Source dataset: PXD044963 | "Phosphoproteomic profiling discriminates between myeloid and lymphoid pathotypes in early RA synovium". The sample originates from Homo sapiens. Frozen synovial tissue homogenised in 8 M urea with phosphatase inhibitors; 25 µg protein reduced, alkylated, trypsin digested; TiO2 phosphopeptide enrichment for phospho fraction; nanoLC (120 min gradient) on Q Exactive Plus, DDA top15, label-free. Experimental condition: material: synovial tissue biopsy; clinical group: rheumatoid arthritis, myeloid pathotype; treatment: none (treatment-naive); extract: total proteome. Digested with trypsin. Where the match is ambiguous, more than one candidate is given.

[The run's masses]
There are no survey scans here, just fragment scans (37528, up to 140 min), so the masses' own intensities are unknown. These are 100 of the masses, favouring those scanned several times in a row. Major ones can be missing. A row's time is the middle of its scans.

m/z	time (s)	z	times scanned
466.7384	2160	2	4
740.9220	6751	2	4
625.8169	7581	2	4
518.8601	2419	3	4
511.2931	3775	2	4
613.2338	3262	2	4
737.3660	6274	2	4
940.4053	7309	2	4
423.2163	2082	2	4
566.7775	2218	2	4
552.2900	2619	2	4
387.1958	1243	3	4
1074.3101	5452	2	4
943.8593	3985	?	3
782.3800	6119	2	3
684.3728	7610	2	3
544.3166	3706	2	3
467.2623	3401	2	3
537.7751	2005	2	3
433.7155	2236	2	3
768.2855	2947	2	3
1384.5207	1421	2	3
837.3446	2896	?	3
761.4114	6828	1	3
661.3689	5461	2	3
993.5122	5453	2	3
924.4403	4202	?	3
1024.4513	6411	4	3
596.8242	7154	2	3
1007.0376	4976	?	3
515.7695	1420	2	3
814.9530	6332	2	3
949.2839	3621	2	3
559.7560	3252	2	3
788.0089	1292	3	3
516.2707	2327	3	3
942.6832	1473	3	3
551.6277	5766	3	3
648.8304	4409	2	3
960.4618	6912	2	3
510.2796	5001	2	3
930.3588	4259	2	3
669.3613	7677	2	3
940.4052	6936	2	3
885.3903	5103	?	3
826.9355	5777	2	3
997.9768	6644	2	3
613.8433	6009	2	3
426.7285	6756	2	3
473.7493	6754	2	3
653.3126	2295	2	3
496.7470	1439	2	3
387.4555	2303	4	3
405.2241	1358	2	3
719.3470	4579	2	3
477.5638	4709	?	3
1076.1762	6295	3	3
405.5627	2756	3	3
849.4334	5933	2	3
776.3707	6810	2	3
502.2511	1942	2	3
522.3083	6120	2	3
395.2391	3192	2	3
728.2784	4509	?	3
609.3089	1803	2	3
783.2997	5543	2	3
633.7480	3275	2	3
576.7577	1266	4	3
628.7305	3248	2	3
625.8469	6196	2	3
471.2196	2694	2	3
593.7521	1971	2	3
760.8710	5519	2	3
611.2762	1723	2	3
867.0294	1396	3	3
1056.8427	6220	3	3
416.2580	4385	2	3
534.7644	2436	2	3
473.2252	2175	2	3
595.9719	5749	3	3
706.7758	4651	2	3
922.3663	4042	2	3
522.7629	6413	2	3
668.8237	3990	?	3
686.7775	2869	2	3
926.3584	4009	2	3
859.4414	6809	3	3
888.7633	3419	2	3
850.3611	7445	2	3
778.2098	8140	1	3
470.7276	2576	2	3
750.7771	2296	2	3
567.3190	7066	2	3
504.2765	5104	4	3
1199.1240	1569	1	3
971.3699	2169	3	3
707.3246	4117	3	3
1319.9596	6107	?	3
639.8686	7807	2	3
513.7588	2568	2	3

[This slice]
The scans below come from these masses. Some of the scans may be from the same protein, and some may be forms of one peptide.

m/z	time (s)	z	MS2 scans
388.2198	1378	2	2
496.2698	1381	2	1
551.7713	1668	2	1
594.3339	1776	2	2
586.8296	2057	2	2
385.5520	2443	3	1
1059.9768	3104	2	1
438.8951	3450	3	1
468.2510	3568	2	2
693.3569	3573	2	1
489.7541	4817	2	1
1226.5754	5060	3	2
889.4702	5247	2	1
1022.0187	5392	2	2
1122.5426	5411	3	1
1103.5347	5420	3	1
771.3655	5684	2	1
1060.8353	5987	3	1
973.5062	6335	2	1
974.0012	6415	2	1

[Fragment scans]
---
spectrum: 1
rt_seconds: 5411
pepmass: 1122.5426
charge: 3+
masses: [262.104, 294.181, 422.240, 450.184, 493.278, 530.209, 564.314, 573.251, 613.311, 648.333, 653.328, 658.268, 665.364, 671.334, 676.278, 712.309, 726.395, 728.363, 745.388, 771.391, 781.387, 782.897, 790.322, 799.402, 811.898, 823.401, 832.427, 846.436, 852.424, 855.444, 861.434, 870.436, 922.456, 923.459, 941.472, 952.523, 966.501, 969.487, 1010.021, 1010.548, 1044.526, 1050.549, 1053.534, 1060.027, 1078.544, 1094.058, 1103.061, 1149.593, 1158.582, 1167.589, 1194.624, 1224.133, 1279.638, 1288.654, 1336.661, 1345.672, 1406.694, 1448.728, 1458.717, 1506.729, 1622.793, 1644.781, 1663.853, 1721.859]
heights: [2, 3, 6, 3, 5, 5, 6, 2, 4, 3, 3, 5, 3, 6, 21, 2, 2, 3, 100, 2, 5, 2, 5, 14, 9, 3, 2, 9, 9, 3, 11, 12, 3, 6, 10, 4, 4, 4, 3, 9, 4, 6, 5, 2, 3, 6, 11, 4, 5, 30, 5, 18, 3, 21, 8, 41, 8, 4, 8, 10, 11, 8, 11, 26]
Candidates: {"K[Carboxymethyl]SPSDVKPLPSPDTDVPLSSVEIENPETSDQ": "65%", "KSPSDVK[Carboxymethyl]PLPSPDTDVPLSSVEIENPETSDQ": "5%"}
The site of the modification is ambiguous.
From: Glycophorin-A (GYPA, P02724), if the peptide is right
Peaks accounted for under the best match: 745.388 -> b14-18^2 | 1345.672 -> b25^2 | 1167.589 -> b22^2 | 1721.859 -> b16 | 676.278 -> y6 | 1288.654 -> b24^2 | 1224.133 -> b23^2 | 1622.793 -> b15 | 1103.061 -> b21^2 | 861.434 -> b16^2 | 852.424 -> b16-18^2 | 811.898 -> b15^2 | 1010.548 -> b9 | 1336.661 -> b25-18^2 | 1458.717 -> b27^2 | 1094.058 -> b21-18^2 | 1158.582 -> b22-18^2 | 658.268 -> y6-18 | 1053.534 -> b20^2 | 530.209 -> internal-PETSD | 790.322 -> y7 | 966.501 -> b18^2 | 1044.526 -> b20-18^2 | 450.184 -> y4 | 1010.021 -> b19^2 | 1279.638 -> b24-18^2 | 262.104 -> y2 | 573.251 -> b5

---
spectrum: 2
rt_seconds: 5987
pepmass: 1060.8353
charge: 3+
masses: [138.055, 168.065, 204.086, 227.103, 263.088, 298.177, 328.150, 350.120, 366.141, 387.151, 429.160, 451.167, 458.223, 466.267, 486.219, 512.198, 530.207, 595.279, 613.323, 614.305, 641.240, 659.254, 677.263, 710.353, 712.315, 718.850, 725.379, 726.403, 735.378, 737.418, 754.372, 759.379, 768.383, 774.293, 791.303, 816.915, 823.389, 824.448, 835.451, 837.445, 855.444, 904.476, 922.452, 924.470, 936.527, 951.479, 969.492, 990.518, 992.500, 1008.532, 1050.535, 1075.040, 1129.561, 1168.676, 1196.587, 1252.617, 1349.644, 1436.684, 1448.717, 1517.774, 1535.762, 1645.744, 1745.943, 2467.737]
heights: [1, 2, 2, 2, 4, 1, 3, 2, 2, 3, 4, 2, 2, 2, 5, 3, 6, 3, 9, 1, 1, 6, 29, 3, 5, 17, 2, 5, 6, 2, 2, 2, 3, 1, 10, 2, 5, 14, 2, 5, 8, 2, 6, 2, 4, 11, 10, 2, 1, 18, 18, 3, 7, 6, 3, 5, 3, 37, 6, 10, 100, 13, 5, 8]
Candidates: {"SPSDVKPLPSPDTDVPLSSVEIENPETSDQ[Deamidated]": "90%"}
From: Glycophorin-A (GYPA, P02724)
Peaks accounted for: 1535.762 -> b15 | 1436.684 -> b14 | 677.263 -> y6 | 1008.532 -> b10 | 718.850 -> b14^2 | 824.448 -> b8 | 1645.744 -> y15 | 951.479 -> b19-18^2 | 791.303 -> y7 | 613.323 -> internal-PLSSVE | 659.254 -> y6-18 | 530.207 -> internal-PETSD | 486.219 -> b5 | 1252.617 -> b24^2 | 429.160 -> internal-PDTD | 263.088 -> y2 | 328.150 -> internal-PET | 768.383 -> b15^2 | 387.151 -> b4 | 451.167 -> y4 | 990.518 -> b10-18 | 458.223 -> a5 | 350.120 -> y3 | 227.103 -> internal-PE | 816.915 -> b16^2 | 904.476 -> b9-17 | 759.379 -> b15-18^2 | 298.177 -> internal-LPS

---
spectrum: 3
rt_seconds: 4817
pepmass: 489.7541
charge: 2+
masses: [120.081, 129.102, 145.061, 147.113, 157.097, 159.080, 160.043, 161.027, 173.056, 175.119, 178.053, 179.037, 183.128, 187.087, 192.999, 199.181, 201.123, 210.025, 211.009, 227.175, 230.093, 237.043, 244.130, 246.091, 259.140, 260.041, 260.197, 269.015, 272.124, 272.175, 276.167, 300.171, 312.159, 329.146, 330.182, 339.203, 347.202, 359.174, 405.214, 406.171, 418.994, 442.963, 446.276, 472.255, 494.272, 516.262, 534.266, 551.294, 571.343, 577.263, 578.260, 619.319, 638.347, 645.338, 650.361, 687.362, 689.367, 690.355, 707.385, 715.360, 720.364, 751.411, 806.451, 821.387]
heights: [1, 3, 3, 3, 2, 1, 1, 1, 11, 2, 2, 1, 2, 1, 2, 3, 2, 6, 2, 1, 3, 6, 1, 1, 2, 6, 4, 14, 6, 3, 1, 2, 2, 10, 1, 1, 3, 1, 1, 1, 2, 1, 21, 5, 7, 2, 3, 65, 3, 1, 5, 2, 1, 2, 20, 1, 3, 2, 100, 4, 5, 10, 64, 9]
Candidates: {"[Carbamyl]-EVGVGFATR": "90%"}
From: Fatty acid-binding protein, adipocyte (FABP4, P15090)
Peaks accounted for: 707.385 -> y7 | 551.294 -> y5 | 806.451 -> y8 | 650.361 -> y6 | 173.056 -> b1 | 329.146 -> b3 | 494.272 -> y4 | 272.124 -> b2 | 145.061 -> a1 | 129.102 -> internal-VG-28 | 534.266 -> y5-17 | 689.367 -> y7-18 | 347.202 -> y3 | 175.119 -> y1 | 157.097 -> internal-VG | 259.140 -> y2-17 | 690.355 -> y7-17 | 244.130 -> a2 | 120.081 -> Imm-F | 276.167 -> y2

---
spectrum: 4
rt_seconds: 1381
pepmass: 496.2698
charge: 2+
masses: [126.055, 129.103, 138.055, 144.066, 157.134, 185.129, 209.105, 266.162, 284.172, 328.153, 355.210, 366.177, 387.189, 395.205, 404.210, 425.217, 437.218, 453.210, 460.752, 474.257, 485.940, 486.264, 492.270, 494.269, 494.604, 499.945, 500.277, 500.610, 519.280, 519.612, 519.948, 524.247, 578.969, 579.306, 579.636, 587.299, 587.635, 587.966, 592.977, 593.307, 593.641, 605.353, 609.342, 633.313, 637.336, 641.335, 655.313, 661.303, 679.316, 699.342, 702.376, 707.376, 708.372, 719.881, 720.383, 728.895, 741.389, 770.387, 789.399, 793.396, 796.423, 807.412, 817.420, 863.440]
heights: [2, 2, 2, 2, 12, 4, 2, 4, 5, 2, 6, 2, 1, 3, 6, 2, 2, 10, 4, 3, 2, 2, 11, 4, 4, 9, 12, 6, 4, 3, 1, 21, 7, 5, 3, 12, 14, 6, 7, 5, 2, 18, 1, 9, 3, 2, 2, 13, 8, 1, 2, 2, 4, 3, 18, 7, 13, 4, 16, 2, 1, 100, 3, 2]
Candidates: {"ALSDLHAHK": "99%"}
From: Hemoglobin subunit alpha (HBA1, P69905) (or a close relative)
Peaks accounted for: 807.412 -> y7 | 605.353 -> y5 | 720.383 -> y6 | 789.399 -> y7-18 | 500.277 -> b5 | 157.134 -> a2 | 492.270 -> y4 | 453.210 -> internal-SDLH | 404.210 -> y7^2 | 355.210 -> y3 | 284.172 -> y2 | 708.372 -> b7 | 185.129 -> b2 | 266.162 -> y2-18 | 460.752 -> y8^2 | 474.257 -> y4-18 | 395.205 -> y7-18^2 | 637.336 -> b6 | 209.105 -> internal-HA | 702.376 -> y6-18 | 437.218 -> internal-DLHA | 366.177 -> internal-DLH | 129.103 -> y1-18 | 387.189 -> b4

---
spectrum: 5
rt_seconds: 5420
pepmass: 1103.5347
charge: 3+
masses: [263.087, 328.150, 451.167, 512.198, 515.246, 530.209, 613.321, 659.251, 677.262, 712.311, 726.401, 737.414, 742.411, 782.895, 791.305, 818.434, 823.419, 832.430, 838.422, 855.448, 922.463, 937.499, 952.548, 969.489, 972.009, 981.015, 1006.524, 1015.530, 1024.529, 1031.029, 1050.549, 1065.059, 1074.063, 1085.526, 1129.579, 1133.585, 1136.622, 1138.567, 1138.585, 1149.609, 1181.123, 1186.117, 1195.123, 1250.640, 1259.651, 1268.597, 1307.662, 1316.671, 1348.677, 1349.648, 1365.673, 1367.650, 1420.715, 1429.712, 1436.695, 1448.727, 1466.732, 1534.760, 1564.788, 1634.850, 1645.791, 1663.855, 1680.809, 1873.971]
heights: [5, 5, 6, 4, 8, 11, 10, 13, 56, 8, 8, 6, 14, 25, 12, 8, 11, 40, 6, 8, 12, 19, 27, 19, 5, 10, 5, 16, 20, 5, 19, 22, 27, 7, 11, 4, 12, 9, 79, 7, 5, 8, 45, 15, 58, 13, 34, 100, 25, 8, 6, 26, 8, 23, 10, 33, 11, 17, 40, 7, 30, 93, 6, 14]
Relative to scan 2, the neutral mass is about 128.10 Da heavier. Shared peaks include that scan's y2, y4, y6 and y7. Moved by the same mass, divided by the ion's charge: that scan's b4 to 515.246 (b5 here), b8 to 952.548 (b9 here), b10 to 1136.622 (b11 here), b14 to 1564.788 (b15 here), b14^2 to 782.895 (b15^2 here).
Candidates: {"KSPSDVKPLPSPDTDVPLSSVEIENPETSDQ[Deamidated]": "98%"}
From: Glycophorin-A (GYPA, P02724)
Peaks accounted for: 1316.671 -> b25^2 | 1663.855 -> b16 | 1138.585 -> b22^2 | 1259.651 -> b24^2 | 677.262 -> y6 | 1195.123 -> b23^2 | 832.430 -> b16^2 | 1564.788 -> b15 | 1307.662 -> b25-18^2 | 952.548 -> b9 | 1074.063 -> b21^2 | 782.895 -> b15^2 | 1429.712 -> b27^2 | 1065.059 -> b21-18^2 | 1024.529 -> b20^2 | 937.499 -> b18^2 | 1015.530 -> b20-18^2 | 1250.640 -> b24-18^2 | 742.411 -> b7 | 659.251 -> y6-18 | 791.305 -> y7 | 1136.622 -> b11 | 530.209 -> internal-PETSD | 1129.579 -> b22-18^2 | 823.419 -> b16-18^2 | 613.321 -> internal-PLSSVE | 981.015 -> b19^2 | 1186.117 -> b23-18^2 | 515.246 -> b5 | 1420.715 -> b27-18^2 | 451.167 -> y4 | 972.009 -> b19-18^2 | 328.150 -> internal-PET | 263.087 -> y2

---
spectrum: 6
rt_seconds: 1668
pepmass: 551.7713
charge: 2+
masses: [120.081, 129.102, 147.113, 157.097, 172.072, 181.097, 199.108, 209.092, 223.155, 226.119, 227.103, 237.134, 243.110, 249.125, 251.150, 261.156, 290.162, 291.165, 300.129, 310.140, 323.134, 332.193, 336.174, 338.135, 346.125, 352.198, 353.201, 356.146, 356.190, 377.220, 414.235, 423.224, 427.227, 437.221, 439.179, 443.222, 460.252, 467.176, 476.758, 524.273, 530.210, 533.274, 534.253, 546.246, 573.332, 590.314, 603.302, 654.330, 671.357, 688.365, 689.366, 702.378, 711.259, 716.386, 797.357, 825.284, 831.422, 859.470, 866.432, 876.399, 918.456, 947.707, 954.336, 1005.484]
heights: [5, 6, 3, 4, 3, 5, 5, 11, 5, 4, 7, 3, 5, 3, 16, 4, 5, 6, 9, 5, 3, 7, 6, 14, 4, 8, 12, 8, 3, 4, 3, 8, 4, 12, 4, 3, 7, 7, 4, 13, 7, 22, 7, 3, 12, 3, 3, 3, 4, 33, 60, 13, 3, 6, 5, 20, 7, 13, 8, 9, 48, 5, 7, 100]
Candidates: {"PSSEELQANK": "99%"}
From: Immunoglobulin lambda-1 light chain (P0DOX8) (or a close relative)
Peaks accounted for: 1005.484 -> y9 | 918.456 -> y8 | 702.378 -> y6 | 573.332 -> y5 | 460.252 -> y4 | 530.210 -> b5 | 831.422 -> y7 | 332.193 -> y3 | 129.102 -> y1-18 | 157.097 -> a2 | 346.125 -> internal-SEE | 427.227 -> internal-LQAN | 261.156 -> y2 | 443.222 -> y4-17 | 147.113 -> y1

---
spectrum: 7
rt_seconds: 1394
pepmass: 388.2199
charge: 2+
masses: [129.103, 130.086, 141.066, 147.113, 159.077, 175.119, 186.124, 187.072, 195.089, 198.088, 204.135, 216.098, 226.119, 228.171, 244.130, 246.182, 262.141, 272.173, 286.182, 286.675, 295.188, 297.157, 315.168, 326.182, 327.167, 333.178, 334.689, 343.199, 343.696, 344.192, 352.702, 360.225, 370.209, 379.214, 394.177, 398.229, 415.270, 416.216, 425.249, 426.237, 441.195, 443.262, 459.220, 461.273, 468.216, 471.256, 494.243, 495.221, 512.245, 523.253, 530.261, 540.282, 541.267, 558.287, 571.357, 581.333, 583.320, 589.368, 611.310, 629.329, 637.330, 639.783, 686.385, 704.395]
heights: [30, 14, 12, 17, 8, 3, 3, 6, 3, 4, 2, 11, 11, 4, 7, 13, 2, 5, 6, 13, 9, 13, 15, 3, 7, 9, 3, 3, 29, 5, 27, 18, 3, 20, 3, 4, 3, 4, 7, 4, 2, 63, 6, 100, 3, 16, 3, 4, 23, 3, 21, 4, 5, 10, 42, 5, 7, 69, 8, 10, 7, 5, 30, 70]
Candidates: {"ADKTNVK": "99%"}
From: Hemoglobin subunit alpha (HBA1, P69905) (or a close relative)
Peaks accounted for: 461.273 -> y4 | 704.395 -> y6 | 589.368 -> y5 | 443.262 -> y4-18 | 571.357 -> y5-18 | 129.103 -> y1-18 | 686.385 -> y6-18 | 343.696 -> y6-18^2 | 352.702 -> y6^2 | 512.245 -> b5-18 | 530.261 -> b5 | 379.214 -> precursor-18^2 | 360.225 -> y3 | 147.113 -> y1 | 315.168 -> b3 | 130.086 -> y1-17 | 246.182 -> y2 | 297.157 -> b3-18 | 286.675 -> y5-17^2 | 216.098 -> internal-TN | 629.329 -> b6 | 295.188 -> y5^2 | 159.077 -> a2 | 244.130 -> internal-DK | 187.072 -> b2 | 286.182 -> y5-18^2 | 459.220 -> internal-DKTN | 344.192 -> y6-17^2 | 416.216 -> b4 | 198.088 -> internal-TN-18 | 228.171 -> y2-18 | 343.199 -> y3-17

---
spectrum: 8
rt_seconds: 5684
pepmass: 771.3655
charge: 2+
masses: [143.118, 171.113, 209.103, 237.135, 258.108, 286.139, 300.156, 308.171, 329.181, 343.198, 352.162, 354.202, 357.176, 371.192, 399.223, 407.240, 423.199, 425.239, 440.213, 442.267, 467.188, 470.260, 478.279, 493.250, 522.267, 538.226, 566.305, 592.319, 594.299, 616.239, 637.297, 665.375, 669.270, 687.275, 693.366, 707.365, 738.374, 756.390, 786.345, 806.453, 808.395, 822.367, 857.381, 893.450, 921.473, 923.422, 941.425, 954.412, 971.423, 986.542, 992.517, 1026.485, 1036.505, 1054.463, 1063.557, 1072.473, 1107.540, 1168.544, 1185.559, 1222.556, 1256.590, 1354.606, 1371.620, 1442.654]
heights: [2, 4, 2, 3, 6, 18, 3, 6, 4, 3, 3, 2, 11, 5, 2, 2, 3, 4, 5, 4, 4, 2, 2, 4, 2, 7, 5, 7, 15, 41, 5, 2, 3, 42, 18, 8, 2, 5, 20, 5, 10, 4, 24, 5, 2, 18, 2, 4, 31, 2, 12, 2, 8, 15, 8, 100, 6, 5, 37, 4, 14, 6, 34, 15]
Candidates: {"VADALTNAVAHVDDM": "99%"}
From: Hemoglobin subunit alpha (HBA1, P69905) (or a close relative)
Peaks accounted for: 1072.473 -> y10 | 687.275 -> y6 | 616.239 -> y5 | 1185.559 -> y11 | 1371.620 -> y13 | 971.423 -> y9 | 857.381 -> y8 | 786.345 -> y7 | 286.139 -> b3 | 1442.654 -> y14 | 1054.463 -> y10-18 | 1256.590 -> y12 | 357.176 -> b4 | 1063.557 -> b11 | 308.171 -> internal-VAH | 258.108 -> internal-ADA | 756.390 -> b8 | 371.192 -> internal-ADAL | 329.181 -> a4 | 467.188 -> internal-HVDD | 442.267 -> a5 | 171.113 -> b2 | 237.135 -> internal-HV | 423.199 -> internal-AHVD | 669.270 -> y6-18 | 300.156 -> internal-DAL | 352.162 -> internal-HVD | 209.103 -> internal-AH | 143.118 -> a2 | 738.374 -> b8-18 | 470.260 -> b5 | 407.240 -> internal-VAHV

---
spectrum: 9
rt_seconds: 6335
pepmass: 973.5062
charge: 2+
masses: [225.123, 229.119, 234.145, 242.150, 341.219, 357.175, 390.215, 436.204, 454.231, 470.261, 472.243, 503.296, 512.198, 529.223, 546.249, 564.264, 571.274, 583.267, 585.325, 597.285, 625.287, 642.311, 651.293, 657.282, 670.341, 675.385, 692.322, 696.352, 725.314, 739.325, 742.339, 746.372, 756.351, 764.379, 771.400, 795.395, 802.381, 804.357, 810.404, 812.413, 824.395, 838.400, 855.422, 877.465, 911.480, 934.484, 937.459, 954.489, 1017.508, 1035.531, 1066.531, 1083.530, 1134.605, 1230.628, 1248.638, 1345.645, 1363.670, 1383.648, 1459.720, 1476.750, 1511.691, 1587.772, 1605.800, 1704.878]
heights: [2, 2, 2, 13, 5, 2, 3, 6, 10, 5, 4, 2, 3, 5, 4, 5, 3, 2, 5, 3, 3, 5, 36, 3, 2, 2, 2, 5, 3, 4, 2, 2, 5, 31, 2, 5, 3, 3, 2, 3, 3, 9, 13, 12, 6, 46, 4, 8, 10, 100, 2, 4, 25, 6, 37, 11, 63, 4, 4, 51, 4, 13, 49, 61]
Candidates: {"LQVELDNVTGLLSQSDSK": "99%"}
From: Myosin-9 (MYH9, P35579)
Peaks accounted for: 1035.531 -> y10 | 1363.670 -> y13 | 1704.878 -> y16 | 1476.750 -> y14 | 1605.800 -> y15 | 934.484 -> y9 | 1248.638 -> y12 | 651.293 -> y6 | 764.379 -> y7 | 1134.605 -> y11 | 1587.772 -> y15-18 | 242.150 -> b2 | 877.465 -> y8 | 436.204 -> y4 | 1230.628 -> y12-18 | 911.480 -> b8 | 341.219 -> b3 | 564.264 -> y5 | 470.261 -> b4 | 795.395 -> b7-17 | 1459.720 -> y14-17 | 546.249 -> y5-18 | 812.413 -> b7 | 234.145 -> y2 | 225.123 -> b2-17 | 229.119 -> internal-VE | 357.175 -> internal-QVE | 746.372 -> y7-18

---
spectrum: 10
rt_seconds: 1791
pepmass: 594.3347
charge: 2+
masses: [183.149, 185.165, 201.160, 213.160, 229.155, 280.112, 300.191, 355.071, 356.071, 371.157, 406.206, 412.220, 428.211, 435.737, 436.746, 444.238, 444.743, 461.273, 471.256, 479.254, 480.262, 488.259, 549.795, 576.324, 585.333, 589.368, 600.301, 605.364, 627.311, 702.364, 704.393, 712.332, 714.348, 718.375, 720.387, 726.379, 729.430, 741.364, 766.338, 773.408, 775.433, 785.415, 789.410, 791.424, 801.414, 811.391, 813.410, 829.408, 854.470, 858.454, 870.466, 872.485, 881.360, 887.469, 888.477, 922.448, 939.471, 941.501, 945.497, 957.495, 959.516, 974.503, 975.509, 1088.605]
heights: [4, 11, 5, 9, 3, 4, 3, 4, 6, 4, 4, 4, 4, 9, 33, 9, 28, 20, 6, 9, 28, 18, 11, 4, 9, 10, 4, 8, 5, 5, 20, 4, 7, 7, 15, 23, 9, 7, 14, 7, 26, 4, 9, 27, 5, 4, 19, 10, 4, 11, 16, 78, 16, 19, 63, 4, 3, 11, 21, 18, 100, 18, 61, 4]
Compared with scan 7, this peptide measures about 412.23 Da heavier. Recurring here: scan 7's y4, y5 and y6.
Candidates: {"VLSP[Oxidation]ADKTNVK": "60%"}
From: Hemoglobin subunit alpha (HBA1, P69905) (or a close relative), if the peptide is right
Peaks accounted for: 888.477 -> y8 | 975.509 -> y9 | 444.743 -> y8^2 | 775.433 -> y7 | 704.393 -> y6 | 461.273 -> y4 | 957.495 -> y9-18 | 488.259 -> y9^2 | 870.466 -> y8-18 | 185.165 -> a2 | 589.368 -> y5 | 435.737 -> y8-18^2 | 213.160 -> b2 | 585.333 -> precursor-18^2 | 479.254 -> y9-18^2 | 1088.605 -> y10 | 428.211 -> internal-P[Oxidation]ADK | 229.155 -> y2-17 | 300.191 -> b3

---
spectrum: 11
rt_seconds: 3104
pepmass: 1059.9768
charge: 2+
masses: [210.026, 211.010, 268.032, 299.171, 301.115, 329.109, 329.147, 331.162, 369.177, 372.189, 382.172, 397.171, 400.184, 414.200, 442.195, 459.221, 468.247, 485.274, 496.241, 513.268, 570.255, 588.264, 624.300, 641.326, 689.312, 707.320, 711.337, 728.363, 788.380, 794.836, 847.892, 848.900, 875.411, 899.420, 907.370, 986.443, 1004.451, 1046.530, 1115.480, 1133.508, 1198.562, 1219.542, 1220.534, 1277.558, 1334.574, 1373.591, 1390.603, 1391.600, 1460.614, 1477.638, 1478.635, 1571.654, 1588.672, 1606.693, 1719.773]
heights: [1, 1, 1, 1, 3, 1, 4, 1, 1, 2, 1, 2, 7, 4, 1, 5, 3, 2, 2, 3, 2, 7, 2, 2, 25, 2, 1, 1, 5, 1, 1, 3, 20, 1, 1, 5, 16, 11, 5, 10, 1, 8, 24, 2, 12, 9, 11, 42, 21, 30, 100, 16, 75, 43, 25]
Candidates: {"VDNALQSGNSQ[Ammonia-loss]ESVTEQDSK": "40%"}
From: Immunoglobulin kappa light chain (P0DOX7) (or a close relative), if the peptide is right
Peaks accounted for: 1478.635 -> y14 | 1588.672 -> y15-18 | 1606.693 -> y15 | 1391.600 -> y13 | 689.312 -> y6-18 | 1719.773 -> y16 | 1220.534 -> y11 | 1460.614 -> y14-18 | 875.411 -> y8-18 | 1004.451 -> y9-18 | 1334.574 -> y12 | 1133.508 -> y10 | 1373.591 -> y13-18 | 400.184 -> b4 | 588.264 -> y5-18 | 986.443 -> b10 | 788.380 -> y7-18 | 459.221 -> y4-18 | 1115.480 -> y10-18 | 329.147 -> b3 | 414.200 -> internal-DNAL | 513.268 -> b5 | 301.115 -> internal-DNA | 372.189 -> a4 | 485.274 -> a5 | 624.300 -> b6-17 | 641.326 -> b6 | 707.320 -> y6 | 496.241 -> b5-17 | 382.172 -> b4-18 | 331.162 -> y3-18 | 728.363 -> b7 | 899.420 -> b9 | 711.337 -> b7-17 | 794.836 -> y15-18^2 | 299.171 -> internal-NAL

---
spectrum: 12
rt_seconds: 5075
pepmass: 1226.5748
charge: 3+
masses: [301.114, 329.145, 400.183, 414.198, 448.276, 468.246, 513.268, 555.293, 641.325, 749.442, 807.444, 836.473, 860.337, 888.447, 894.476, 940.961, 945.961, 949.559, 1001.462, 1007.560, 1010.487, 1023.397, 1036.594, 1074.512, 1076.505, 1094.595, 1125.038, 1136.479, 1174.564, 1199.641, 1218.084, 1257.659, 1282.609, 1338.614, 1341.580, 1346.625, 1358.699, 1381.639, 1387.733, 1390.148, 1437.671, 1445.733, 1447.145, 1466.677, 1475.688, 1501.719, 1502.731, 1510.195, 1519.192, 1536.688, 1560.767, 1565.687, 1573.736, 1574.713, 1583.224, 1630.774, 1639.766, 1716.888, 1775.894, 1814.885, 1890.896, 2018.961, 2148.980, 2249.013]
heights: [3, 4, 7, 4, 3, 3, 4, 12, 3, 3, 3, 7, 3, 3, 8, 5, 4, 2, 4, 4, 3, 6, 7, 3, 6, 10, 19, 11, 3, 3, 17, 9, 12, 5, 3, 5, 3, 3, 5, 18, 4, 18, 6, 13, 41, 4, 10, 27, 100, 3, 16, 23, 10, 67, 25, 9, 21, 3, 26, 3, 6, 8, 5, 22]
Candidates: no peptide assigned

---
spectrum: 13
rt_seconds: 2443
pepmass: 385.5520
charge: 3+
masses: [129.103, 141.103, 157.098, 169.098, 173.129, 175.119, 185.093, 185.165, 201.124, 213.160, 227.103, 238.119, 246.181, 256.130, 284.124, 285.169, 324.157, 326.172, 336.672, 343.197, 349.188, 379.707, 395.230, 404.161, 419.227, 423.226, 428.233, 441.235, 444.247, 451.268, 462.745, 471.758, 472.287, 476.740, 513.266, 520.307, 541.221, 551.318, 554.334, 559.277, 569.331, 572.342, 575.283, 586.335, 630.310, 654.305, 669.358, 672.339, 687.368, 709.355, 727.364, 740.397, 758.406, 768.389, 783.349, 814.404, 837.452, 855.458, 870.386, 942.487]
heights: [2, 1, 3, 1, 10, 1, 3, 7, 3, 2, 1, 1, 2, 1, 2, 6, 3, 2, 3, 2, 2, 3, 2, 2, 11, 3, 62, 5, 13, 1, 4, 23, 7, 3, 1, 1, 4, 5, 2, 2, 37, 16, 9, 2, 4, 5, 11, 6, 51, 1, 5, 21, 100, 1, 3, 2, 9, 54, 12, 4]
Candidates: {"VLSPADKTN[Ammonia-loss]VK": "75%"}
From: Hemoglobin subunit alpha (HBA1, P69905) (or a close relative), if the peptide is right
Peaks accounted for: 758.406 -> y7 | 428.233 -> y8^2 | 855.458 -> y8 | 687.368 -> y6 | 740.397 -> y7-18 | 572.342 -> y5 | 444.247 -> y4 | 669.358 -> y6-18 | 419.227 -> y8-18^2 | 173.129 -> internal-LS-28 | 837.452 -> y8-18 | 185.165 -> a2 | 462.745 -> y9-18^2 | 942.487 -> y9 | 157.098 -> internal-SP-28 | 201.124 -> internal-LS | 379.707 -> y7^2 | 185.093 -> internal-SP | 129.103 -> y1-18 | 343.197 -> y3 | 284.124 -> internal-PAD | 213.160 -> b2 | 246.181 -> y2 | 554.334 -> y5-18 | 326.172 -> y3-17 | 256.130 -> internal-SPA | 141.103 -> internal-PA-28 | 513.266 -> internal-PADKT | 169.098 -> internal-PA | 238.119 -> internal-SPA-18

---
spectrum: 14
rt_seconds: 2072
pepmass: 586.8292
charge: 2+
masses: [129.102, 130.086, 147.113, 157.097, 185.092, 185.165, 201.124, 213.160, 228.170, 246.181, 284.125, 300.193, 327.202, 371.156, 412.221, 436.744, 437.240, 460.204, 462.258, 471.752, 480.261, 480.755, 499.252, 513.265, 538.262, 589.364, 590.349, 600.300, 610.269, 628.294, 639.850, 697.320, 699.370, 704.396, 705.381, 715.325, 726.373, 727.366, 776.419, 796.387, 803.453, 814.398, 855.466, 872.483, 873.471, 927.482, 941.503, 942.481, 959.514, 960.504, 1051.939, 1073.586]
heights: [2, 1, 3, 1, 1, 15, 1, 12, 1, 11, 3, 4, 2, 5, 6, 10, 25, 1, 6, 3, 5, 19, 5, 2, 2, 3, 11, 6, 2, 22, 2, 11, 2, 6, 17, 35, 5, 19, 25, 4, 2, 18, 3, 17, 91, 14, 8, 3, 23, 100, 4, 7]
Against scan 7, this peptide measures about 397.22 Da heavier. The peaks in common include scan 7's y1 and y2. Shifted by that mass: scan 7's b5 to 927.482 (b9 here).
Candidates: {"VLSPADKTN[Deamidated]VK": "98%"}
From: Hemoglobin subunit alpha (HBA1, P69905) (or a close relative)
Peaks accounted for: 960.504 -> y9 | 873.471 -> y8 | 776.419 -> y7 | 437.240 -> y8^2 | 628.294 -> internal-PADKTN[Deamidated] | 480.755 -> y9^2 | 705.381 -> y6 | 185.165 -> a2 | 927.482 -> b9 | 213.160 -> b2 | 590.349 -> y5 | 246.181 -> y2 | 1073.586 -> y10 | 462.258 -> y4 | 412.221 -> internal-PADK | 371.156 -> internal-SPAD | 300.193 -> b3 | 147.113 -> y1 | 855.466 -> y8-18 | 471.752 -> y9-18^2 | 284.125 -> internal-PAD | 129.102 -> y1-18 | 513.265 -> internal-PADKT | 201.124 -> internal-LS | 460.204 -> internal-DKTN[Deamidated] | 157.097 -> internal-SP-28 | 130.086 -> y1-17 | 185.092 -> internal-SP | 228.170 -> y2-18

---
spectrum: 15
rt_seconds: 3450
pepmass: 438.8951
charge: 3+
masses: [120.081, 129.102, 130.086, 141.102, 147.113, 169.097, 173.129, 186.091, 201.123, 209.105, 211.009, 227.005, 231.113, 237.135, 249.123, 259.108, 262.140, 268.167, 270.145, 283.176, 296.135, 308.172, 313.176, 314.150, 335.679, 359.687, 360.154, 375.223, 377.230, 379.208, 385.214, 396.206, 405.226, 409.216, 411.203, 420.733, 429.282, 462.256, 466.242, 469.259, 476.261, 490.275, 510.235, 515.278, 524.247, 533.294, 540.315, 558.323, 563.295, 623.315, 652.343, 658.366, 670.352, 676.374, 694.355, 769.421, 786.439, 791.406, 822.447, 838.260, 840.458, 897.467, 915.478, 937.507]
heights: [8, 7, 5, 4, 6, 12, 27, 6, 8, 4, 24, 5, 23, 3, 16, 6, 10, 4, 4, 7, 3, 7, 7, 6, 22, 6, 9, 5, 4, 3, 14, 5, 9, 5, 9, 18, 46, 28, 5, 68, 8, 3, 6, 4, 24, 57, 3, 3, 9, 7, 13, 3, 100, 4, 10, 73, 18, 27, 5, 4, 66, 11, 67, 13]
Candidates: {"EFTPAVHASLDK": "99%"}
From: Hemoglobin subunit alpha (HBA1, P69905) (or a close relative)
Peaks accounted for: 670.352 -> y6 | 769.421 -> y7 | 469.259 -> y9^2 | 840.458 -> y8 | 533.294 -> y5 | 462.256 -> y4 | 173.129 -> internal-SL-28 | 335.679 -> y6^2 | 420.733 -> y8^2 | 249.123 -> a2 | 385.214 -> y7^2 | 937.507 -> y9 | 652.343 -> y6-18 | 169.097 -> internal-PA | 262.140 -> y2 | 563.295 -> internal-PAVHAS | 405.226 -> internal-PAVH | 360.154 -> b3-18 | 120.081 -> Imm-F | 476.261 -> internal-PAVHA | 201.123 -> internal-SL | 308.172 -> internal-AVH | 129.102 -> y1-18 | 313.176 -> y9^3 | 147.113 -> y1 | 259.108 -> b2-18 | 409.216 -> internal-HASL | 375.223 -> y3 | 130.086 -> y1-17 | 822.447 -> y8-18 | 141.102 -> internal-PA-28 | 270.145 -> internal-TPA | 209.105 -> internal-HA | 268.167 -> internal-PAV | 515.278 -> y5-18 | 296.135 -> internal-HAS | 237.135 -> internal-VH | 379.208 -> internal-AVHA

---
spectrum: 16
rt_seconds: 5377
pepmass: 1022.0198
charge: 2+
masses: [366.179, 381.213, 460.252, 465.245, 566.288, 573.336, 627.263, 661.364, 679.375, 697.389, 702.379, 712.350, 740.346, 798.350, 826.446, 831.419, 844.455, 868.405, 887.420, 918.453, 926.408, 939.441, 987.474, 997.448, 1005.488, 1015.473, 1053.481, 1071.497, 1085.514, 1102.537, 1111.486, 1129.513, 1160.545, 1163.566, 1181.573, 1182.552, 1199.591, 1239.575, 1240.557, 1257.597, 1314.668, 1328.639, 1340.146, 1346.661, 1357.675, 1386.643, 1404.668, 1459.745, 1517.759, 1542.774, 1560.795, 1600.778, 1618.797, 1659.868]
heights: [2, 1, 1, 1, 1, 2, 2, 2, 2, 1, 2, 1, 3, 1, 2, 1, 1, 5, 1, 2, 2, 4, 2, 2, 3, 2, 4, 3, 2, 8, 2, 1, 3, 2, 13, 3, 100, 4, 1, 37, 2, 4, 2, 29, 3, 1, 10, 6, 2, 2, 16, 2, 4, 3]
Against scan 6, this peptide measures about 940.50 Da heavier. The peaks in common include that scan's y4, y5, y6, y7, y8 and y9.
Candidates: {"ANPTVTLFPPSSEELQANK": "99%"}
From: Immunoglobulin lambda-1 light chain (P0DOX8) (or a close relative)
Peaks accounted for: 1199.591 -> y11 | 1346.661 -> y12 | 1560.795 -> y14 | 1181.573 -> y11-18 | 1102.537 -> y10 | 1459.745 -> y13 | 1328.639 -> y12-18 | 1005.488 -> y9 | 1659.868 -> y15 | 918.453 -> y8 | 679.375 -> b7-18 | 826.446 -> b8-18 | 627.263 -> internal-PPSSEE | 1085.514 -> y10-17 | 702.379 -> y6 | 573.336 -> y5 | 366.179 -> b4-18 | 1542.774 -> y14-18 | 987.474 -> y9-18 | 465.245 -> b5-18 | 844.455 -> b8 | 697.389 -> b7 | 831.419 -> y7 | 566.288 -> b6-18 | 460.252 -> y4

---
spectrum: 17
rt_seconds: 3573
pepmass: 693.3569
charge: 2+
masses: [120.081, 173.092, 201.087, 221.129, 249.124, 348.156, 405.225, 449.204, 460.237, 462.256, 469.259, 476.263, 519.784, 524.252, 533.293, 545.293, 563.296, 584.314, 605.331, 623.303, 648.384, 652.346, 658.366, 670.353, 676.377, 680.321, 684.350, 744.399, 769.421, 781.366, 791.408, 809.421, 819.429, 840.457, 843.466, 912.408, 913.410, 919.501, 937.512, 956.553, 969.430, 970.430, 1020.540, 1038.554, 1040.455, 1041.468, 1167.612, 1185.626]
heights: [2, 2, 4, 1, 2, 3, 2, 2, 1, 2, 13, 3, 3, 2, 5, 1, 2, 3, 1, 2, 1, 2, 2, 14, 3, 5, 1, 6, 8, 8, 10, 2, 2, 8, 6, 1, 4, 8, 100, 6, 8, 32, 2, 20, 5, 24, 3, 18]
Compared with scan 15, the neutral mass is about 71.04 Da heavier. Shared peaks include scan 15's y4, y5, y6, y7, y8, y9 and y9^2.
Candidates: {"AEFTPAVHASLDK": "99%"}
From: Hemoglobin subunit alpha (HBA1, P69905) (or a close relative)
Peaks accounted for: 937.512 -> y9 | 1038.554 -> y10 | 1185.626 -> y11 | 670.353 -> y6 | 469.259 -> y9^2 | 840.457 -> y8 | 769.421 -> y7 | 919.501 -> y9-18 | 533.293 -> y5 | 201.087 -> b2 | 348.156 -> b3 | 476.263 -> internal-PAVHA | 519.784 -> y10^2 | 584.314 -> y11-18^2 | 1167.612 -> y11-18 | 563.296 -> internal-PAVHAS | 449.204 -> b4 | 462.256 -> y4 | 249.124 -> internal-FT | 1020.540 -> y10-18 | 173.092 -> a2 | 652.346 -> y6-18 | 120.081 -> Imm-F | 405.225 -> internal-PAVH | 221.129 -> internal-FT-28 | 684.350 -> precursor-18^2

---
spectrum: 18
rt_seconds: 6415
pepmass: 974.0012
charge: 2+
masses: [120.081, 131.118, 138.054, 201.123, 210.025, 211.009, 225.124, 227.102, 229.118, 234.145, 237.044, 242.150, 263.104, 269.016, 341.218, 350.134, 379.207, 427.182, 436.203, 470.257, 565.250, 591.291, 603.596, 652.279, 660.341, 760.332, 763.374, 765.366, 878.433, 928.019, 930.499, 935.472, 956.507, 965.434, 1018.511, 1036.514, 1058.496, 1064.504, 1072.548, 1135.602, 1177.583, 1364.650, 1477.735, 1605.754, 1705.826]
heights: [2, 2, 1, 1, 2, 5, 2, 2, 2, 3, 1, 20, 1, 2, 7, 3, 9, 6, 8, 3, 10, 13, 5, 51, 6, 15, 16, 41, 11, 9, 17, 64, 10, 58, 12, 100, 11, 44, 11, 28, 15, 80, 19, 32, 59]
Relative to scan 9, the neutral mass is about 0.99 Da heavier. Shared peaks include that scan's b2, b3, b4, y2 and y4. Shifted by that mass: that scan's y5 to 565.250, y6 to 652.279, y7 to 765.366, y9 to 935.472, y10 to 1036.514.
Candidates: {"LQVELDNVTGLLSQ[Deamidated]SDSK": "99%"}
From: Myosin-9 (MYH9, P35579)
Peaks accounted for: 1036.514 -> y10 | 1364.650 -> y13 | 935.472 -> y9 | 1705.826 -> y16 | 652.279 -> y6 | 765.366 -> y7 | 1135.602 -> y11 | 242.150 -> b2 | 1477.735 -> y14 | 1018.511 -> y10-18 | 878.433 -> y8 | 565.250 -> y5 | 436.203 -> y4 | 341.218 -> b3 | 470.257 -> b4 | 234.145 -> y2 | 229.118 -> internal-VE | 225.124 -> b2-17 | 201.123 -> internal-VT

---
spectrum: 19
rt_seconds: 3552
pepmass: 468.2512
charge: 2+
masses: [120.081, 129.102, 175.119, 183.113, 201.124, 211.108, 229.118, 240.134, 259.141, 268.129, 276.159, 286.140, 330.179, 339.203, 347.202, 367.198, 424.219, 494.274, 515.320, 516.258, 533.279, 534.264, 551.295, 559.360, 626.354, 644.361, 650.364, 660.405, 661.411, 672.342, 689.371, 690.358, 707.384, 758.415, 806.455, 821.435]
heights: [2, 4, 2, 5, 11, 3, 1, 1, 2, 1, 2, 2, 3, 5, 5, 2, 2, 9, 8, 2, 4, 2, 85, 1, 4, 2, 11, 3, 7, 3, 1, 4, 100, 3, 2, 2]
Compared with scan 3, the neutral mass is about 43.01 Da lighter. The peaks in common include that scan's y1, y3, y4, y5, y6, y7 and y8. Shifted by that mass: scan 3's b2 to 229.118, b3 to 286.140.
Candidates: {"EVGVGFATR": "99%"}
From: Fatty acid-binding protein, adipocyte (FABP4, P15090)
Peaks accounted for: 707.384 -> y7 | 551.295 -> y5 | 201.124 -> a2 | 650.364 -> y6 | 494.274 -> y4 | 347.202 -> y3 | 690.358 -> y7-17 | 533.279 -> y5-18 | 211.108 -> b2-18 | 330.179 -> y3-17 | 534.264 -> y5-17 | 259.141 -> y2-17 | 806.455 -> y8 | 120.081 -> Imm-F | 175.119 -> y1 | 286.140 -> b3 | 367.198 -> b4-18 | 424.219 -> b5-18 | 229.118 -> b2 | 689.371 -> y7-18 | 268.129 -> b3-18

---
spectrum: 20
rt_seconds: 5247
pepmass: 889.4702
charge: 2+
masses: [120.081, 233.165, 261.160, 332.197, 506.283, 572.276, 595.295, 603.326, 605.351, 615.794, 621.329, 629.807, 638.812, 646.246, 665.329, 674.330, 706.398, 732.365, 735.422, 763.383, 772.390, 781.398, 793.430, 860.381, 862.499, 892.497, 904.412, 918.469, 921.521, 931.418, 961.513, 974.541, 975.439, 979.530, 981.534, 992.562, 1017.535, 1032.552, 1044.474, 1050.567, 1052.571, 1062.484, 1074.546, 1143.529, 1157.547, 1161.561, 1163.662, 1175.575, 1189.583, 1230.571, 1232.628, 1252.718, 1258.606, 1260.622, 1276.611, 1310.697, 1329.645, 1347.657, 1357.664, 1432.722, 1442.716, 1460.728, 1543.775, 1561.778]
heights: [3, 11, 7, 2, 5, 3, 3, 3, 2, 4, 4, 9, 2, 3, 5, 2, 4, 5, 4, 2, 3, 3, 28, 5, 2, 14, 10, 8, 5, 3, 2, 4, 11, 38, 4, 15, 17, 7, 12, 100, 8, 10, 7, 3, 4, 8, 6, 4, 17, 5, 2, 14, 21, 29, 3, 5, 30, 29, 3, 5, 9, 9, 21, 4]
Candidates: {"VSVPTHPEAVGDASLTVV": "99%"}
From: Versican core protein (VCAN, P13611)
Peaks accounted for: 1329.645 -> b14-18 | 1260.622 -> b13 | 1347.657 -> b14 | 1543.775 -> b16-18 | 1017.535 -> b10 | 1189.583 -> b12 | 1460.728 -> b15 | 1442.716 -> b15-18 | 918.469 -> b9 | 1074.546 -> b11 | 665.329 -> b14-18^2 | 621.329 -> b6 | 1561.778 -> b16 | 772.390 -> b16-18^2 | 781.398 -> b16^2 | 603.326 -> b6-18 | 595.295 -> b12^2 | 1232.628 -> a13 | 674.330 -> b14^2

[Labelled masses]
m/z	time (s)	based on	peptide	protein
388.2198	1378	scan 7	ADKTNVK	HBA1 (or a close relative)
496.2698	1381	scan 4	ALSDLHAHK	HBA1 (or a close relative)
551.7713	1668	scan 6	PSSEELQANK	Immunoglobulin lambda-1 light chain (P0DOX8) (or a close relative)
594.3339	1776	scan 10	VLSP[Oxidation]ADKTNVK (uncertain)	HBA1 (or a close relative), if the peptide is right
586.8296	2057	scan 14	VLSPADKTN[Deamidated]VK	HBA1 (or a close relative)
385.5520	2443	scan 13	VLSPADKTN[Ammonia-loss]VK (uncertain)	HBA1 (or a close relative), if the peptide is right
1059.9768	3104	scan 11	VDNALQSGNSQ[Ammonia-loss]ESVTEQDSK (only a guess)	Immunoglobulin kappa light chain (P0DOX7) (or a close relative), if the peptide is right
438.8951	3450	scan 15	EFTPAVHASLDK	HBA1 (or a close relative)
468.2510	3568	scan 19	EVGVGFATR	FABP4
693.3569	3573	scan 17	AEFTPAVHASLDK	HBA1 (or a close relative)
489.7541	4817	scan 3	[Carbamyl]-EVGVGFATR	FABP4
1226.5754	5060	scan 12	unassigned	-
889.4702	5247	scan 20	VSVPTHPEAVGDASLTVV	VCAN
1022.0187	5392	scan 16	ANPTVTLFPPSSEELQANK	Immunoglobulin lambda-1 light chain (P0DOX8) (or a close relative)
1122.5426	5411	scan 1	K[Carboxymethyl]SPSDVKPLPSPDTDVPLSSVEIENPETSDQ (uncertain)	GYPA, if the peptide is right
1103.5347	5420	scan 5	KSPSDVKPLPSPDTDVPLSSVEIENPETSDQ[Deamidated]	GYPA
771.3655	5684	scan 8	VADALTNAVAHVDDM	HBA1 (or a close relative)
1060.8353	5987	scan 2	SPSDVKPLPSPDTDVPLSSVEIENPETSDQ[Deamidated]	GYPA
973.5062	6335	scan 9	LQVELDNVTGLLSQSDSK	MYH9
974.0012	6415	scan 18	LQVELDNVTGLLSQ[Deamidated]SDSK	MYH9

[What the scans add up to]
- Scans 2 and 5: 2 peptides of Glycophorin-A (GYPA, P02724). These scans cover residues 120-150 of its 150 residues. Scan 1 may belong here too.
- Scans 4, 7, 8, 14, 15 and 17: 6 peptides of Hemoglobin subunit alpha (HBA1, P69905). These scans cover residues 2-12, 63-77, 83-91 and 116-128 of its 142 residues. Scans 10 and 13 may belong here too.
- Scans 6 and 16: 2 peptides of Immunoglobulin lambda-1 light chain (P0DOX8). These scans cover residues 115-133 of its 216 residues. Each could also come from a close relative.